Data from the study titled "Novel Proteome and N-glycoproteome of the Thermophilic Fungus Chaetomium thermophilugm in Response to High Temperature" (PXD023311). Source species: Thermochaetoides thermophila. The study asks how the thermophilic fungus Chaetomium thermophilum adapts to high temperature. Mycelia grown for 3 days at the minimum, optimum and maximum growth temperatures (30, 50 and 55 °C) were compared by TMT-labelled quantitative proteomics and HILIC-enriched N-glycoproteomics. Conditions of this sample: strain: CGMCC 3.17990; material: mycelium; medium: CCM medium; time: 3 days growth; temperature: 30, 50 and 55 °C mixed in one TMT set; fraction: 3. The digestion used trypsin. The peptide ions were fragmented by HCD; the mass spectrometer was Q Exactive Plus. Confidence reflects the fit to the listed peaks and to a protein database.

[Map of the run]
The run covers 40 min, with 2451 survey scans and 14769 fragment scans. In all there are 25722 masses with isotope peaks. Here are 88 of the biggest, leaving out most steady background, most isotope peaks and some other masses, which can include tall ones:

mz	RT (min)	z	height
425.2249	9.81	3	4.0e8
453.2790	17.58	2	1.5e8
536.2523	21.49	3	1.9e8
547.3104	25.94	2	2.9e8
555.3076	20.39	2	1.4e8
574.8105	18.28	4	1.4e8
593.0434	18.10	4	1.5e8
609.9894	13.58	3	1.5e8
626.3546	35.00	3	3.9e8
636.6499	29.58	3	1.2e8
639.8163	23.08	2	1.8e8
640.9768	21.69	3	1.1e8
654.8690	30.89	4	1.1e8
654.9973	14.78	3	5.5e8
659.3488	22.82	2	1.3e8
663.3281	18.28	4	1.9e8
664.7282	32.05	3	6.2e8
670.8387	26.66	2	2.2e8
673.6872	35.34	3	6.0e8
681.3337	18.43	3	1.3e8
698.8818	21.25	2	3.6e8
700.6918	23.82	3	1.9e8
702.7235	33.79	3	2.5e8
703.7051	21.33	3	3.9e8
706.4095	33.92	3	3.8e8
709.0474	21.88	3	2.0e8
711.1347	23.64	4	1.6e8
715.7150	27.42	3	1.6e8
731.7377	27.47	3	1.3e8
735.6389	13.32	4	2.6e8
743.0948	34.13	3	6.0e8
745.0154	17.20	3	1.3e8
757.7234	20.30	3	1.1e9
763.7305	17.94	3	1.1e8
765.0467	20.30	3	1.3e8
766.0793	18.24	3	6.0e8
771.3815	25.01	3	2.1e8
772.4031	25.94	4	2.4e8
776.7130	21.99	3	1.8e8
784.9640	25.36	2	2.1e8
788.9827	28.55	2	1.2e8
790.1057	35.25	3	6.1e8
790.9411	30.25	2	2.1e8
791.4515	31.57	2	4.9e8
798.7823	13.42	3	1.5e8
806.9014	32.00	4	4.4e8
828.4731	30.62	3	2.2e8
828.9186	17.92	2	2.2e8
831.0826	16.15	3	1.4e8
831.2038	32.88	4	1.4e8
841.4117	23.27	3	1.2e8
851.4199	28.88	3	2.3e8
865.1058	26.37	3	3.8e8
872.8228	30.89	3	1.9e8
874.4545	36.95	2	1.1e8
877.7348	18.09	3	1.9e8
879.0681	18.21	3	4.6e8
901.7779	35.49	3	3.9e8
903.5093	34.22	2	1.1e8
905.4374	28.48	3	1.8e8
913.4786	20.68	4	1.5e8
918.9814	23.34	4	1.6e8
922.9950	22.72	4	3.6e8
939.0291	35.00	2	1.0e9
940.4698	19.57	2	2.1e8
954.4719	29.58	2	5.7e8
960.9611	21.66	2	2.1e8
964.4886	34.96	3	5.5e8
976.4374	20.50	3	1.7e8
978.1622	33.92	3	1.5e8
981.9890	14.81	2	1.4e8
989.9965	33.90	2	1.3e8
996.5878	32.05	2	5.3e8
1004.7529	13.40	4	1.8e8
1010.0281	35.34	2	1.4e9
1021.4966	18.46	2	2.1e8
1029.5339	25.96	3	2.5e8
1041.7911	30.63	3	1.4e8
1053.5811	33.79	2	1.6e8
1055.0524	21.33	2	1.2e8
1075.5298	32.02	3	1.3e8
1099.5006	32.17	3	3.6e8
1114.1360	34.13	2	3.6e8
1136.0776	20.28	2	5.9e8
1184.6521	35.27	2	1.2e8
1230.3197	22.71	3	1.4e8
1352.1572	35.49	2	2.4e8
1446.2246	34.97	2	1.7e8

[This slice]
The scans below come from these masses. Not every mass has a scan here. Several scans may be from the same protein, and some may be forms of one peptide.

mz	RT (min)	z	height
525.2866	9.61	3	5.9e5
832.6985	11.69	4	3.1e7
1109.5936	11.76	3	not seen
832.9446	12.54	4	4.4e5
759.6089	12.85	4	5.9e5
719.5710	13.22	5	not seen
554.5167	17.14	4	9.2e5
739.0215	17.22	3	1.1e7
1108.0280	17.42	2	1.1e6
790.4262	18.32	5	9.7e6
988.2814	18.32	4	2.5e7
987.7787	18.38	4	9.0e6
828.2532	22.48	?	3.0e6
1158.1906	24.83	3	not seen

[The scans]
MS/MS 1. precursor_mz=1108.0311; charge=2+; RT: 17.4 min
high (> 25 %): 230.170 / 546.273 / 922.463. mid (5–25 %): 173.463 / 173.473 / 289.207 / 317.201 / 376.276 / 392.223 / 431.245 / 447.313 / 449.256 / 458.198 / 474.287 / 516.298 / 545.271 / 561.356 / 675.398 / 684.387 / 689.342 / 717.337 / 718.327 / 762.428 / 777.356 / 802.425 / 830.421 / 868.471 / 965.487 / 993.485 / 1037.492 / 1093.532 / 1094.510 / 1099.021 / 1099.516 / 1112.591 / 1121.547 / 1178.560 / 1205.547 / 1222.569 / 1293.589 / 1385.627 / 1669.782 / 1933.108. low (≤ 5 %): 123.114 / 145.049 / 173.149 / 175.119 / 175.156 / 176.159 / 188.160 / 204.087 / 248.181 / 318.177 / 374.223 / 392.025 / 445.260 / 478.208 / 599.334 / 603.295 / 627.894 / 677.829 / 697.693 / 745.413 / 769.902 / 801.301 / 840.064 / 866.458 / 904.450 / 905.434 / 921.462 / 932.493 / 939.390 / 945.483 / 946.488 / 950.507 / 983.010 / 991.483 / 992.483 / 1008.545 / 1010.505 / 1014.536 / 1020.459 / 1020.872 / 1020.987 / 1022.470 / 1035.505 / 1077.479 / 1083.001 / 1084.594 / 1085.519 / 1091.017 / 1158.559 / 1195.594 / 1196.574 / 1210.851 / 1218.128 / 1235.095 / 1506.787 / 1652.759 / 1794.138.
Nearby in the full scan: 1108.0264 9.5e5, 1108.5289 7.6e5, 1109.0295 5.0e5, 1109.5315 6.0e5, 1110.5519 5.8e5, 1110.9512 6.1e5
Best match: (+229.16)-SGGN(+0.98)GNIYQGN(+0.98)C(+57.02)SNNAK(+229.16)
Posterior probability: 99%
From: Hydrophobin (CTHT_0019460, G0S330, Chaetomium thermophilum)
Annotated peaks: 230.170 [intact tag], 289.207 [a1], 317.201 [b1], 374.223 [b2], 376.276 [y1], 431.245 [b3], 447.313 [y2], 546.273 [b4], 561.356 [y3], 603.295 [b5], 675.398 [y4], 689.342 [a6], 717.337 [b6], 762.428 [y5], 802.425 [a7], 830.421 [b7], 904.450 [y6-H2O], 905.434 [y6-NH3], 922.463 [y6], 965.487 [a8], 993.485 [b8], 1020.459 [y7-NH3], 1037.492 [y7], 1077.479 [y8-NH3], 1094.510 [y8], 1099.021 [p-H2O 2+], 1099.516 [p-NH3 2+], 1121.547 [b9], 1178.560 [b10], 1205.547 [y9-NH3], 1222.569 [y9], 1293.589 [b11], 1385.627 [y10], 1652.759 [y13-NH3], 1669.782 [y13]

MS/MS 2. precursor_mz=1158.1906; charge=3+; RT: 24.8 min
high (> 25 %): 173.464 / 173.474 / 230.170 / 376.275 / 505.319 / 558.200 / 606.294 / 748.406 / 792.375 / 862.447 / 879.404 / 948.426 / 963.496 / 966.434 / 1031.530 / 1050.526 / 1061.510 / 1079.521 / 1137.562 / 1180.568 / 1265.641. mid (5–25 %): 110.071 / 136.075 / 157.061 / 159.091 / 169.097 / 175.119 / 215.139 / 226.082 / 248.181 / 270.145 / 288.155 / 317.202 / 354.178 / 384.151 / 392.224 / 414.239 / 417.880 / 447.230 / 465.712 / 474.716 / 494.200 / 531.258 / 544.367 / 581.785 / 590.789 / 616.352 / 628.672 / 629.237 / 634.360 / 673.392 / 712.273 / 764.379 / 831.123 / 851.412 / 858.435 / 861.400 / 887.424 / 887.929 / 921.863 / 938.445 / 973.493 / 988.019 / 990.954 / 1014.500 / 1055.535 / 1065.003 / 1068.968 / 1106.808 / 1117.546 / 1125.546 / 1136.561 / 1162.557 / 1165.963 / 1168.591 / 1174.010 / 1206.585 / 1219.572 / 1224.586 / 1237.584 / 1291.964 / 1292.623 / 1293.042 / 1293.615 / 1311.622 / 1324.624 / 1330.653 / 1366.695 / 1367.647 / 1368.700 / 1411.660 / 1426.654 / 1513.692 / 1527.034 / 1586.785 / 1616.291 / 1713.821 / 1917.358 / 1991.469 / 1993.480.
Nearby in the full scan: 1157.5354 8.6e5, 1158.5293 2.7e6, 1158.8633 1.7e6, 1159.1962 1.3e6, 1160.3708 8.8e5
Best match: (+229.16)-SSSDWSSITGSSSSSSSLSDSSSSTNNEEK(+229.16)
Posterior probability: 90%
From: DUF155 domain-containing protein (CTHT_0016290, G0S280, Chaetomium thermophilum)
Annotated peaks: 159.091 [imm W], 215.139 [internal-IT], 230.170 [intact tag], 270.145 [internal-SSI-H2O], 288.155 [internal-SSI], 317.202 [b1], 376.275 [y1], 505.319 [y2], 606.294 [b4], 616.352 [y3-H2O], 634.360 [y3], 748.406 [y4], 764.379 [a5], 792.375 [b5], 851.412 [a6], 861.400 [b6-H2O], 862.447 [y5], 879.404 [b6], 938.445 [a7], 948.426 [b7-H2O], 963.496 [y6], 966.434 [b7], 1050.526 [y7], 1061.510 [b8-H2O], 1079.521 [b8], 1137.562 [y8], 1162.557 [b9-H2O], 1180.568 [b9], 1206.585 [y9-H2O], 1219.572 [b10-H2O], 1224.586 [y9], 1237.584 [b10], 1293.615 [y10-H2O], 1311.622 [y10], 1324.624 [b11], 1411.660 [b12], 1426.654 [y11], 1513.692 [y12], 1713.821 [y14]

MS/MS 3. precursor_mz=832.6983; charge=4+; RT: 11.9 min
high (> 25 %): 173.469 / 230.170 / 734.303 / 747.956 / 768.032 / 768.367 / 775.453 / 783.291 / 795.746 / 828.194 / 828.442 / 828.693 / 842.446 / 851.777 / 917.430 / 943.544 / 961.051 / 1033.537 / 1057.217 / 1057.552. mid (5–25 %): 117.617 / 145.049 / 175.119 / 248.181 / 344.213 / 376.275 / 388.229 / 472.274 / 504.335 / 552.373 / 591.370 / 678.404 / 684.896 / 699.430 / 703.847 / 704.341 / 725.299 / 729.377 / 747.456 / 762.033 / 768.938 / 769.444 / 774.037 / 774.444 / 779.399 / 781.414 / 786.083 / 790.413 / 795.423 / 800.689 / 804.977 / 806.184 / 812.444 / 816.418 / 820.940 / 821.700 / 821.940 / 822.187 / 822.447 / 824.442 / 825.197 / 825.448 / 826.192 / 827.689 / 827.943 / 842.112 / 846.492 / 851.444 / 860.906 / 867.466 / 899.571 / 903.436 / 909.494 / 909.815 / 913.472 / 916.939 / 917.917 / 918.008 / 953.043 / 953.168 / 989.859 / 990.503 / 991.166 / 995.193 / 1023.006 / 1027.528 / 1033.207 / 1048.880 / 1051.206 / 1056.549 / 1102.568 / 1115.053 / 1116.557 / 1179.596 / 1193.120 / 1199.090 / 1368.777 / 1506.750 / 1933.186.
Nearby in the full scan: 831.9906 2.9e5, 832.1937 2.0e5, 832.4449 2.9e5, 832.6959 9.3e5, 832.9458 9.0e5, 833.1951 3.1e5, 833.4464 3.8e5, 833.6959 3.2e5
Best match: (+229.16)-NQQQ(+0.98)SSSSSSRPSQNPPK(+229.16)PAPSSQK(+229.16)
Posterior probability: 60%
Other contenders: (+229.16)-NQQ(+0.98)QSSSSSSRPSQNPPK(+229.16)PAPSSQK(+229.16) (prob. 35%); (+229.16)-NQ(+0.98)QQSSSSSSRPSQNPPK(+229.16)PAPSSQK(+229.16) (prob. 5%)
From: Putative signal recognition particle protein (CTHT_0006870, G0RYJ0, Chaetomium thermophilum)
Annotated peaks (best match): 230.170 [intact tag], 344.213 [b1], 376.275 [y1], 388.229 [y5 2+], 472.274 [b2], 504.335 [y2], 552.373 [internal-PPK(+229.16)], 591.370 [y3], 678.404 [y4], 699.430 [y9 2+], 704.341 [b11 2+], 729.377 [b4], 747.956 [y10 2+], 775.453 [y5], 795.746 [b18 3+], 804.977 [y11 2+], 816.418 [b5], 828.194 [p-H2O 4+], 828.442 [p-NH3 4+], 828.693 [p-NH3 4+ M+1], 846.492 [y6], 851.777 [b20 3+], 903.436 [b6], 917.430 [b15 2+], 943.544 [y7], 961.051 [y14 2+], 1193.120 [b18 2+]

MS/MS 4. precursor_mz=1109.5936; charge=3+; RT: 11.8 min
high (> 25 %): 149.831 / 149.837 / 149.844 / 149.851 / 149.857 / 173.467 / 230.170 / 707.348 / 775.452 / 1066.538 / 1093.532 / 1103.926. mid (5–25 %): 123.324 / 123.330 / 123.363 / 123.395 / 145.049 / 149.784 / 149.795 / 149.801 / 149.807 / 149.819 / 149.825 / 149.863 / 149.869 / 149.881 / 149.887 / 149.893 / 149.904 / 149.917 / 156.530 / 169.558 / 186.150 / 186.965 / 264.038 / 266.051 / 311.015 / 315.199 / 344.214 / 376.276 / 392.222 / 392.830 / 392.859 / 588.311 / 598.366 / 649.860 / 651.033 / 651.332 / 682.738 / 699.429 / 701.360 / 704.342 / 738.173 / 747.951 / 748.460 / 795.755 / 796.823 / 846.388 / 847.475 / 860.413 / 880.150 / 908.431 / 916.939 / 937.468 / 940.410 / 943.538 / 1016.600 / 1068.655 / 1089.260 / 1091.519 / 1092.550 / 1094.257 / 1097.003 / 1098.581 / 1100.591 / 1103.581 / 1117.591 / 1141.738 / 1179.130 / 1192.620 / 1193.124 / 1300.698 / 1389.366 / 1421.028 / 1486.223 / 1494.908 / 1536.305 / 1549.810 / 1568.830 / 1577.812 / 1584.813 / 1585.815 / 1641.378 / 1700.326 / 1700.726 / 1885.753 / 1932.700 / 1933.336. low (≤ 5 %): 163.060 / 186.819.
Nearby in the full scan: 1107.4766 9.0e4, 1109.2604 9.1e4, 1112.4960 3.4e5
Best match: (+229.16)-NQQQSSSSSSRPSQNPPK(+229.16)PAPSSQK(+229.16)
Posterior probability: 90%
From: Putative signal recognition particle protein (CTHT_0006870, G0RYJ0, Chaetomium thermophilum)
Annotated peaks: 230.170 [intact tag], 344.214 [b1], 376.276 [y1], 699.429 [y9 2+], 747.951 [y10 2+], 775.452 [y5], 908.431 [b15-NH3 2+], 916.939 [b15 2+], 943.538 [y7], 1103.581 [p-H2O 3+], 1103.926 [p-NH3 3+], 1192.620 [b18 2+], 1193.124 [b18 2+ M+1], 1494.908 [y10]

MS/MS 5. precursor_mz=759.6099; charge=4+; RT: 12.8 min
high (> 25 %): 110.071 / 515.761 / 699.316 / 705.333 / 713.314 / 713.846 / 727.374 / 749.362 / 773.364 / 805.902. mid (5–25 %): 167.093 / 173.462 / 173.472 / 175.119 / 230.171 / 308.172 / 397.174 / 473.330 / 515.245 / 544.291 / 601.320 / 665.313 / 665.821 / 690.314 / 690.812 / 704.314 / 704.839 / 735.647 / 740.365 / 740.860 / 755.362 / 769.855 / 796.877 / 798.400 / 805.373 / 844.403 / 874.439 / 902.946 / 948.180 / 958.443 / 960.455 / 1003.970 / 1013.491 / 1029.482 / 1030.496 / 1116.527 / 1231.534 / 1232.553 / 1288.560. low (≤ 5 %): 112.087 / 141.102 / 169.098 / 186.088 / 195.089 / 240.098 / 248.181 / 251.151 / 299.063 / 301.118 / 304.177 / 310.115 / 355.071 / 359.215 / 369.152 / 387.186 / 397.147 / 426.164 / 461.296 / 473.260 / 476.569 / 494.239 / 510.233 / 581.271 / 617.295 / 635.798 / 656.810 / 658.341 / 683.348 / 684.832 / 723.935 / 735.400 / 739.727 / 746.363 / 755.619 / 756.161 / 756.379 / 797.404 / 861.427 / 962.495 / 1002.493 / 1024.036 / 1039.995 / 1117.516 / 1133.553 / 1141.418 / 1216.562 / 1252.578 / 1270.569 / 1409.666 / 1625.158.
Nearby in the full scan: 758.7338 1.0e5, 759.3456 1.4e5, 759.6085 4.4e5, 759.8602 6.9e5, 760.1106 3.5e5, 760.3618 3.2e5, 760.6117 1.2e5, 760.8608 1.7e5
Best match: (+229.16)-EGGAGGDANASDGHLAPPSDGSAGNAQNRR
Posterior probability: 99%
From: Eukaryotic translation initiation factor 2A (CTHT_0017410, G0S2J1, Chaetomium thermophilum)
Annotated peaks: 110.071 [imm H], 112.087 [imm R-NH3], 141.102 [internal-AP-CO], 167.093 [internal-GH-CO], 169.098 [internal-AP], 175.119 [y1], 186.088 [internal-AN], 195.089 [internal-GH], 230.171 [intact tag], 251.151 [internal-HL], 308.172 [internal-GHL], 310.115 [internal-DGH], 359.215 [b1], 397.147 [internal-SDGH], 397.174 [internal-PPSD], 473.260 [b3], 515.761 [y10 2+], 544.291 [b4], 601.320 [b5], 656.810 [y13-NH3 2+], 658.341 [b6], 665.313 [y13 2+], 665.821 [y13 2+ M+1], 704.314 [b14-H2O 2+], 704.839 [y14-H2O 2+], 705.333 [y14-NH3 2+], 713.314 [b14 2+], 713.846 [y14 2+], 740.365 [y15-H2O 2+], 740.860 [y15-NH3 2+], 749.362 [y15 2+], 755.362 [p-NH3 4+], 755.619 [p-NH3 4+ M+1], 769.855 [b15 2+], 773.364 [b7], 797.404 [y16-NH3 2+], 798.400 [y7-NH3], 805.373 [b16 2+], 805.902 [y16 2+], 844.403 [b8], 874.439 [y17 2+], 902.946 [y18 2+], 958.443 [b9], 960.455 [y19 2+], 1003.970 [y20 2+], 1013.491 [y10-NH3], 1029.482 [b10], 1030.496 [y10], 1116.527 [b11], 1231.534 [b12], 1232.553 [y12], 1270.569 [b13-H2O], 1288.560 [b13], 1409.666 [y14-NH3]

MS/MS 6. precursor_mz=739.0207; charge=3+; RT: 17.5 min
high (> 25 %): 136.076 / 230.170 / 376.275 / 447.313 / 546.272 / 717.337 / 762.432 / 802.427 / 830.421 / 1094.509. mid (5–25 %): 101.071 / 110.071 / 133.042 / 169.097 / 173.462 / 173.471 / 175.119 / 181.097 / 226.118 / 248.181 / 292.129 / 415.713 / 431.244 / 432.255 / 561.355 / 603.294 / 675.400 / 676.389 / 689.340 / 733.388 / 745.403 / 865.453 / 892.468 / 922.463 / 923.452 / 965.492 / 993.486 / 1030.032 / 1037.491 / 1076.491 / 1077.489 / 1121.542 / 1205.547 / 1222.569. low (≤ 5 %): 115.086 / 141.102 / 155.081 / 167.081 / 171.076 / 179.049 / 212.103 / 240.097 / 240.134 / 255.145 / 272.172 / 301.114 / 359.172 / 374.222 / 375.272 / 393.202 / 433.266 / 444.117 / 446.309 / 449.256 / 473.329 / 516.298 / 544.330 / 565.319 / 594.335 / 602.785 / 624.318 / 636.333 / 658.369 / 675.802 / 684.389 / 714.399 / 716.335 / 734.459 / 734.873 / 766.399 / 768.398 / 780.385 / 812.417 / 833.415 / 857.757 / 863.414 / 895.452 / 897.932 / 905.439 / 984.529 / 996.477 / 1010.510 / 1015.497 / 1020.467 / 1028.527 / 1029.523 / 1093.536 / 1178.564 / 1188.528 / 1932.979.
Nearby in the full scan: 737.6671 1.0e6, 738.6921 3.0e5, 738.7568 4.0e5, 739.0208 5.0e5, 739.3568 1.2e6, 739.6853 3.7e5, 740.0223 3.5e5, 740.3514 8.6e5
Same neutral mass as scan 1, in a different charge state and at about the same time. The peaks in common include scan 1's y2, y3, y4, y5, y6, y7, y8 and y9.
Best match: (+229.16)-SGGN(+0.98)GNIYQGN(+0.98)C(+57.02)SNNAK(+229.16)
Posterior probability: 99%
From: Hydrophobin (CTHT_0019460, G0S330, Chaetomium thermophilum)
Annotated peaks: 101.071 [imm Q], 133.042 [imm C(cam)], 136.076 [imm Y], 230.170 [intact tag], 292.129 [internal-YQ], 301.114 [internal-QGN(+0.98)], 374.222 [b2], 376.275 [y1], 431.244 [b3], 447.313 [y2], 544.330 [y3-NH3], 546.272 [b4], 561.355 [y3], 602.785 [y9-H2O 2+], 603.294 [b5], 658.369 [y4-NH3], 675.400 [y4], 689.340 [a6], 717.337 [b6], 745.403 [y5-NH3], 762.432 [y5], 802.427 [a7], 812.417 [b7-H2O], 830.421 [b7], 905.439 [y6-NH3], 922.463 [y6], 965.492 [a8], 993.486 [b8], 1020.467 [y7-NH3], 1037.491 [y7], 1076.491 [y8-H2O], 1077.489 [y8-NH3], 1094.509 [y8], 1121.542 [b9], 1178.564 [b10], 1205.547 [y9-NH3], 1222.569 [y9]

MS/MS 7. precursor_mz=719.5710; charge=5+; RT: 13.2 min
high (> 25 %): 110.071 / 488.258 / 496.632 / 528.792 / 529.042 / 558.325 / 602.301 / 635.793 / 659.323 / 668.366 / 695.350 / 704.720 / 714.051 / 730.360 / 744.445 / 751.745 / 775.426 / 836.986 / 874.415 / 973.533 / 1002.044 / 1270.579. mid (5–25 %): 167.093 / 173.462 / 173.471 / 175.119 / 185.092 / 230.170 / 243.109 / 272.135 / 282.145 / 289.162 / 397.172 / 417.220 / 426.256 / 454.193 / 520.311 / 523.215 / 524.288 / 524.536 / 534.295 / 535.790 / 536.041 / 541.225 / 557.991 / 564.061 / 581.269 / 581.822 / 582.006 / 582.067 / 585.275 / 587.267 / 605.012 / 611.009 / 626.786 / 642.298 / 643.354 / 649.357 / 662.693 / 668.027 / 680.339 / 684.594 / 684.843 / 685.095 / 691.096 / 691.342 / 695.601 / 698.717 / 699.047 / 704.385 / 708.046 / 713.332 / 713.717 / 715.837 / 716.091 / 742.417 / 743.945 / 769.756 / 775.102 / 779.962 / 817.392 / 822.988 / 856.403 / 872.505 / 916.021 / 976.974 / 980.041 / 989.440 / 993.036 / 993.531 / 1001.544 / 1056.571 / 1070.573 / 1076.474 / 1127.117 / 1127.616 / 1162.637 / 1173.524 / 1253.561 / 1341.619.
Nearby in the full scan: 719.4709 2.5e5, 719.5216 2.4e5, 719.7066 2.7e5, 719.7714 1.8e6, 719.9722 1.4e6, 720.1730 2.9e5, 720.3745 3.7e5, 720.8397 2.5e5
Best match: (+229.16)-K(+229.16)K(+229.16)EGGAGGDANASDGHLAPPSDGSAGNAQNR
Posterior probability: 99%
From: Eukaryotic translation initiation factor 2A (CTHT_0017410, G0S2J1, Chaetomium thermophilum)
Annotated peaks: 110.071 [imm H], 175.119 [y1], 185.092 [internal-PS], 230.170 [intact tag], 243.109 [internal-QN], 272.135 [y2-NH3], 282.145 [internal-PPS], 289.162 [y2], 397.172 [internal-PPSD], 417.220 [y3], 454.193 [internal-PPSDG], 488.258 [y4], 496.632 [b9 3+], 520.311 [b10 3+], 541.225 [internal-PPSDGS], 558.325 [b11 3+], 582.006 [b12 3+], 585.275 [y5-NH3], 587.267 [y12 2+], 602.301 [y5], 611.009 [b13 3+], 626.786 [y13-H2O 2+], 635.793 [y13 2+], 642.298 [y6-NH3], 649.357 [b14 3+], 659.323 [y6], 668.366 [b15 3+], 713.332 [y7-NH3], 714.051 [b16 3+], 730.360 [y7], 744.445 [b9 2+], 751.745 [b17 3+], 775.426 [b18 3+], 779.962 [b10 2+], 817.392 [y8], 836.986 [b11 2+], 856.403 [y9-H2O], 872.505 [b12 2+], 874.415 [y9], 916.021 [b13 2+], 973.533 [b14 2+], 989.440 [y10], 993.036 [b15-H2O 2+], 993.531 [b15-NH3 2+], 1002.044 [b15 2+], 1070.573 [b16 2+], 1076.474 [y11], 1127.117 [b17 2+], 1127.616 [b17 2+ M+1], 1162.637 [b18 2+], 1173.524 [y12], 1253.561 [y13-NH3], 1270.579 [y13], 1341.619 [y14]

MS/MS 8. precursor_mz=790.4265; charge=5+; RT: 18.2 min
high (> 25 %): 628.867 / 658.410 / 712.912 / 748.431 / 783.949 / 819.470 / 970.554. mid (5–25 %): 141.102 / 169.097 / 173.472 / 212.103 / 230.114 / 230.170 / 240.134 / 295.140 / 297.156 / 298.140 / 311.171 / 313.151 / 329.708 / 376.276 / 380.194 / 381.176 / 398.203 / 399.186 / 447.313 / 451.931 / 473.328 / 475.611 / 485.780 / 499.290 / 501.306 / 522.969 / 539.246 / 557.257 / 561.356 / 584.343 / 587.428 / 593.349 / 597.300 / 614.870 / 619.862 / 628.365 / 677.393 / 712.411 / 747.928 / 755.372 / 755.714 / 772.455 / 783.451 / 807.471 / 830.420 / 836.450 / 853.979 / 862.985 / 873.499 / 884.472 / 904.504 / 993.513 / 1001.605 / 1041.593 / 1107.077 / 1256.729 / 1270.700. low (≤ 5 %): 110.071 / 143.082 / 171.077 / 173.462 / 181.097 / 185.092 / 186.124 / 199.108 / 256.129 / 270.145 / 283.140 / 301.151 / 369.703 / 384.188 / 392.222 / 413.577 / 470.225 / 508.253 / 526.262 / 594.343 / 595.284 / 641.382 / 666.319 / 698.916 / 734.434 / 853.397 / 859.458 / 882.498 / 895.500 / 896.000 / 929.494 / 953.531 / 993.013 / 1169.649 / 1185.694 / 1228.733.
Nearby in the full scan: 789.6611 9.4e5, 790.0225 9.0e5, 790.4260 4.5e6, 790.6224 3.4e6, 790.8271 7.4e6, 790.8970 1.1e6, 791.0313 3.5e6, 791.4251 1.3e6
Best match: (+229.16)-K(+229.16)PSTEPSAPAAAASTPAETASPAQTQAPTNPNAK(+229.16)
Posterior probability: 99%
From: Eukaryotic translation initiation factor 2A (CTHT_0017410, G0S2J1, Chaetomium thermophilum)
Annotated peaks: 141.102 [internal-AP-CO], 143.082 [internal-AA], 169.097 [internal-AP], 181.097 [internal-TP-H2O], 185.092 [internal-PS], 199.108 [internal-TP], 212.103 [internal-NP], 230.114 [internal-QT], 230.170 [intact tag], 240.134 [internal-APA], 256.129 [internal-PSA], 270.145 [internal-TPA], 283.140 [internal-PNA], 295.140 [internal-PTN-H2O], 297.156 [internal-PAQ], 298.140 [internal-PAE], 301.151 [internal-AQT], 311.171 [internal-APAA], 313.151 [internal-PTN], 329.708 [y4 2+], 376.276 [y1], 384.188 [internal-SPAQ], 398.203 [internal-PAQT], 399.186 [internal-TPAE], 447.313 [y2], 470.225 [internal-PAETA], 485.780 [y7 2+], 501.306 [b5 2+], 526.262 [internal-PAQTQ], 557.257 [internal-PAETAS], 561.356 [y3], 584.343 [b7-H2O 2+], 587.428 [b1], 593.349 [b7 2+], 595.284 [internal-PTNPNA], 597.300 [internal-PAQTQA], 619.862 [b8-H2O 2+], 628.867 [b8 2+], 641.382 [y4-NH3], 658.410 [y4], 677.393 [b9 2+], 712.912 [b10 2+], 748.431 [b11 2+], 772.455 [y5], 783.949 [b12 2+], 819.470 [b13 2+], 853.979 [b14-H2O 2+], 862.985 [b14 2+], 873.499 [y6], 904.504 [b15-H2O 2+], 953.531 [y7-NH3], 970.554 [y7], 1001.605 [b5], 1041.593 [y8], 1169.649 [y9], 1185.694 [b7], 1228.733 [a8], 1256.729 [b8], 1270.700 [y10]

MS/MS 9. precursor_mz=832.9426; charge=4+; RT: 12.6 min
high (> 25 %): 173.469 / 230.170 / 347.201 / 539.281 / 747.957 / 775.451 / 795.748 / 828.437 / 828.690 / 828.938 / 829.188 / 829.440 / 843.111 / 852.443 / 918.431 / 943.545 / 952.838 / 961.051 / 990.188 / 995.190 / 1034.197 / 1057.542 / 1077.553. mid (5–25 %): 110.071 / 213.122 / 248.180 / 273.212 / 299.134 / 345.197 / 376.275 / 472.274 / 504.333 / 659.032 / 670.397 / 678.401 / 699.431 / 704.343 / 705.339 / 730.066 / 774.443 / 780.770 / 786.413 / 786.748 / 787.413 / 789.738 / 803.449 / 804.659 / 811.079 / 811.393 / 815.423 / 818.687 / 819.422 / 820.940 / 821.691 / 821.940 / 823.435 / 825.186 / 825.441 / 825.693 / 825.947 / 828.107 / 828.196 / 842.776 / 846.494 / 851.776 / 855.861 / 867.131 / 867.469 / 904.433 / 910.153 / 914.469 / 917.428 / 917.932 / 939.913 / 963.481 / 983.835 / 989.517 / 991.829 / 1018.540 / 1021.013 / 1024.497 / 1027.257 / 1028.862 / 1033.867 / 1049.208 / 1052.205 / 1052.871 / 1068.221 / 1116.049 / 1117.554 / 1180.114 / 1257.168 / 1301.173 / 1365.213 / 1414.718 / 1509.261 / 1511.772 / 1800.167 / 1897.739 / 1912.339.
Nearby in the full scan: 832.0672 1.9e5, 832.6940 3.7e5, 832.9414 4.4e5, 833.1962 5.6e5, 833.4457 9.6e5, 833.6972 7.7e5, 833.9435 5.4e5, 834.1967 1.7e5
Best match: (+229.16)-N(+0.98)QQQ(+0.98)SSSSSSRPSQNPPK(+229.16)PAPSSQK(+229.16)
Posterior probability: 30%
Other contenders: (+229.16)-N(+0.98)QQ(+0.98)QSSSSSSRPSQNPPK(+229.16)PAPSSQK(+229.16) (prob. 20%); (+229.16)-N(+0.98)Q(+0.98)QQSSSSSSRPSQNPPK(+229.16)PAPSSQK(+229.16) (prob. 15%); (+229.16)-NQQQSSSSSSRPSQN(+0.98)PPK(+229.16)PAPSSQK(+229.16) via the M+1 peak (prob. 10%)
From: Putative signal recognition particle protein (CTHT_0006870, G0RYJ0, Chaetomium thermophilum), if the peptide is right
Annotated peaks (best match): 230.170 [intact tag], 345.197 [b1], 376.275 [y1], 472.274 [y7 2+], 504.333 [y2], 678.401 [y4], 699.431 [y9 2+], 747.957 [y10 2+], 775.451 [y5], 828.437 [b19 3+], 828.690 [p-NH3 4+], 828.938 [p-NH3 4+ M+1], 829.188 [p-NH3 4+ M+2], 829.440 [p-NH3 4+ M+3], 846.494 [y6], 867.131 [y21 3+], 867.469 [y21 3+ M+1], 904.433 [b6], 910.153 [y22 3+], 917.932 [b15 2+], 943.545 [y7], 952.838 [y23 3+], 961.051 [y14 2+]

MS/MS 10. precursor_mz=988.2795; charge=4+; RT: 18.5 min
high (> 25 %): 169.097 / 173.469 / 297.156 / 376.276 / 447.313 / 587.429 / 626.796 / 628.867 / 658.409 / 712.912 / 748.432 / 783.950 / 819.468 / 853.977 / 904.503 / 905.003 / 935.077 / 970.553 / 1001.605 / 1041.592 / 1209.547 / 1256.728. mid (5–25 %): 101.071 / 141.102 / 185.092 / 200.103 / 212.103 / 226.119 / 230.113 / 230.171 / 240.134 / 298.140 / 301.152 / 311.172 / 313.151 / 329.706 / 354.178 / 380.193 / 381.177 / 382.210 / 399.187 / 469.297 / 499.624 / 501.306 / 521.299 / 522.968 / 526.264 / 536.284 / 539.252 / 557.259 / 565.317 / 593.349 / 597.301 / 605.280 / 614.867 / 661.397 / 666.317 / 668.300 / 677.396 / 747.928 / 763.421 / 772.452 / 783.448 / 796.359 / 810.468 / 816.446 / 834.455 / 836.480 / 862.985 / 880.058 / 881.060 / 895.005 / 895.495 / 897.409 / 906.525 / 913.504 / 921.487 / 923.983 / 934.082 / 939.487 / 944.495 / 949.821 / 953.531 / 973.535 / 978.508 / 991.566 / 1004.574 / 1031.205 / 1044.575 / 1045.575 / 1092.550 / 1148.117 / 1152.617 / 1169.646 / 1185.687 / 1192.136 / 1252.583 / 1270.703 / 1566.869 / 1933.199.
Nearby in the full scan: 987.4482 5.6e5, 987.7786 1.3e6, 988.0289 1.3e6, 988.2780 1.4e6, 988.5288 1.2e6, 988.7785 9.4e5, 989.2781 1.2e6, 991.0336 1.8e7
Best match: (+229.16)-K(+229.16)PSTEPSAPAAAASTPAETASPAQTQAPTNPNAK(+229.16) via the M+2 peak
Posterior probability: 95%
Other contenders: (+229.16)-K(+229.16)PSTEPSAPAAAASTPAETASPAQ(+0.98)TQAPTNPNAK(+229.16) via the M+1 peak (prob. 5%)
From: Eukaryotic translation initiation factor 2A (CTHT_0017410, G0S2J1, Chaetomium thermophilum)
Annotated peaks (best match): 101.071 [imm Q], 141.102 [internal-AP-CO], 169.097 [internal-AP], 185.092 [internal-PS], 200.103 [internal-AQ], 212.103 [internal-NP], 230.113 [internal-QT], 230.171 [intact tag], 240.134 [internal-APA], 297.156 [internal-PAQ], 298.140 [internal-PAE], 301.152 [internal-AQT], 311.172 [internal-APAA], 313.151 [internal-PTN], 329.706 [y4 2+], 376.276 [y1], 382.210 [internal-PAAAA], 399.187 [internal-TPAE], 447.313 [y2], 501.306 [b5 2+], 521.299 [y8 2+], 526.264 [internal-PAQTQ], 557.259 [internal-PAETAS], 587.429 [b1], 593.349 [b7 2+], 597.301 [internal-PAQTQA], 628.867 [b8 2+], 658.409 [y4], 677.396 [b9 2+], 712.912 [b10 2+], 748.432 [b11 2+], 772.452 [y5], 783.950 [b12 2+], 810.468 [b13-H2O 2+], 819.468 [b13 2+], 853.977 [b14-H2O 2+], 862.985 [b14 2+], 904.503 [b15-H2O 2+], 905.003 [b15-H2O 2+ M+1], 913.504 [b15 2+], 953.531 [y7-NH3], 970.553 [y7], 1001.605 [b5], 1041.592 [y8], 1148.117 [b20 2+], 1152.617 [y9-NH3], 1169.646 [y9], 1185.687 [b7], 1256.728 [b8], 1270.703 [y10]

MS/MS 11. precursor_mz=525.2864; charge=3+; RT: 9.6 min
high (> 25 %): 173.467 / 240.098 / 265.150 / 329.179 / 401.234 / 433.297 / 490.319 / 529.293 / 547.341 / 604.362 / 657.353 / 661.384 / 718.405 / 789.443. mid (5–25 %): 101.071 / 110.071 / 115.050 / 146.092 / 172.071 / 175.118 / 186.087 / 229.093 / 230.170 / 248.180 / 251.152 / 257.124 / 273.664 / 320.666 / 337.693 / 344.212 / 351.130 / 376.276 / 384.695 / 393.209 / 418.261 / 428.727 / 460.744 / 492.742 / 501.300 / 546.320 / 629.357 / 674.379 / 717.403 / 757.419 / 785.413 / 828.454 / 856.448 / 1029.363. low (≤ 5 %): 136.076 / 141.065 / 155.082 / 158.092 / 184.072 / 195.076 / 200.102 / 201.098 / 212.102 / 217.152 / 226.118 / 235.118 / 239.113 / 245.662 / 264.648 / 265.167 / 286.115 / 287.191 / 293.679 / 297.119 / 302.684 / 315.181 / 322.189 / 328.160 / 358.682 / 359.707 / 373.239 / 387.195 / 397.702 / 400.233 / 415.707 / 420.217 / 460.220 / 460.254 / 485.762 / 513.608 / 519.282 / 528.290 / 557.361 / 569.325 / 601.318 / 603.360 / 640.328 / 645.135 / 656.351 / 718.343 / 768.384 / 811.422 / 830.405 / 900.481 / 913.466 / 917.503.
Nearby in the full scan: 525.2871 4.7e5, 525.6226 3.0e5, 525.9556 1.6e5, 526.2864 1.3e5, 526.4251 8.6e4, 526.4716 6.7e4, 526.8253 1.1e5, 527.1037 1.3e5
Best match: (+229.16)-GGGQQQAGGGGGGK(+229.16)
Posterior probability: 99%
From: Putative UPF0507 protein (CTHT_0053300, G0SDX1, Chaetomium thermophilum)
Annotated peaks: 101.071 [imm Q], 115.050 [internal-GG], 158.092 [internal-GQ-CO], 172.071 [internal-GGG], 186.087 [internal-GQ], 200.102 [internal-QA], 217.152 [y2 2+], 229.093 [internal-GGGG], 230.170 [intact tag], 245.662 [y3 2+], 257.124 [internal-QQ], 287.191 [b1], 302.684 [y5 2+], 328.160 [internal-QQA], 344.212 [b2], 359.707 [y7 2+], 373.239 [a3], 376.276 [y1], 401.234 [b3], 433.297 [y2], 490.319 [y3], 501.300 [a4], 519.282 [p-H2O 3+], 529.293 [b4], 547.341 [y4], 604.362 [y5], 629.357 [a5], 640.328 [b5-NH3], 657.353 [b5], 661.384 [y6], 718.405 [y7], 757.419 [a6], 768.384 [b6-NH3], 785.413 [b6], 789.443 [y8], 828.454 [a7], 856.448 [b7], 900.481 [y9-NH3], 913.466 [b8], 917.503 [y9]

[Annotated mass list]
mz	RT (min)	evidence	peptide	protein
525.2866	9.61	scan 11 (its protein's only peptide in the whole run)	(+229.16)-GGGQQQAGGGGGGK(+229.16)	Putative UPF0507 protein (G0SDX1) (rests on one peptide)
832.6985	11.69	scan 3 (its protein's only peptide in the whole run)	(+229.16)-NQQQ(+0.98)SSSSSSRPSQNPPK(+229.16)PAPSSQK(+229.16) (site uncertain)	Putative signal recognition particle protein (G0RYJ0) (rests on one peptide)
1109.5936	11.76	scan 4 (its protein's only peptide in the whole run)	(+229.16)-NQQQSSSSSSRPSQNPPK(+229.16)PAPSSQK(+229.16)	Putative signal recognition particle protein (G0RYJ0) (rests on one peptide)
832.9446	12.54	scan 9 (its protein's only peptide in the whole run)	(+229.16)-N(+0.98)QQQ(+0.98)SSSSSSRPSQNPPK(+229.16)PAPSSQK(+229.16) (only a guess)	Putative signal recognition particle protein (G0RYJ0), if the peptide is right (rests on one peptide)
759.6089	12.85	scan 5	(+229.16)-EGGAGGDANASDGHLAPPSDGSAGNAQNRR	Eukaryotic translation initiation factor 2A (G0S2J1)
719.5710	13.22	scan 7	(+229.16)-K(+229.16)K(+229.16)EGGAGGDANASDGHLAPPSDGSAGNAQNR	Eukaryotic translation initiation factor 2A (G0S2J1)
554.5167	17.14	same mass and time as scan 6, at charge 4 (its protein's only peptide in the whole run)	(+229.16)-SGGN(+0.98)GNIYQGN(+0.98)C(+57.02)SNNAK(+229.16)	Hydrophobin (G0S330) (rests on one peptide)
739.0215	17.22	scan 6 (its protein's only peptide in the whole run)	(+229.16)-SGGN(+0.98)GNIYQGN(+0.98)C(+57.02)SNNAK(+229.16)	Hydrophobin (G0S330) (rests on one peptide)
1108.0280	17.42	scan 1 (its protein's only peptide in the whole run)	(+229.16)-SGGN(+0.98)GNIYQGN(+0.98)C(+57.02)SNNAK(+229.16)	Hydrophobin (G0S330) (rests on one peptide)
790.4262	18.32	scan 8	(+229.16)-K(+229.16)PSTEPSAPAAAASTPAETASPAQTQAPTNPNAK(+229.16)	Eukaryotic translation initiation factor 2A (G0S2J1)
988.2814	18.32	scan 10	(+229.16)-K(+229.16)PSTEPSAPAAAASTPAETASPAQTQAPTNPNAK(+229.16) via the M+2 peak	Eukaryotic translation initiation factor 2A (G0S2J1)
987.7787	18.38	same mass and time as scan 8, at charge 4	(+229.16)-K(+229.16)PSTEPSAPAAAASTPAETASPAQTQAPTNPNAK(+229.16)	Eukaryotic translation initiation factor 2A (G0S2J1)
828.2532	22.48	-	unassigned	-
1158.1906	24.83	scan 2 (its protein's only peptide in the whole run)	(+229.16)-SSSDWSSITGSSSSSSSLSDSSSSTNNEEK(+229.16)	DUF155 domain-containing protein (G0S280) (rests on one peptide)

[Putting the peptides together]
- Scans 5, 7, 8 and 10: 3 peptides of Eukaryotic translation initiation factor 2A (CTHT_0017410, G0S2J1, Chaetomium thermophilum). These scans cover residues 534-565 and 591-624 of its 677 residues.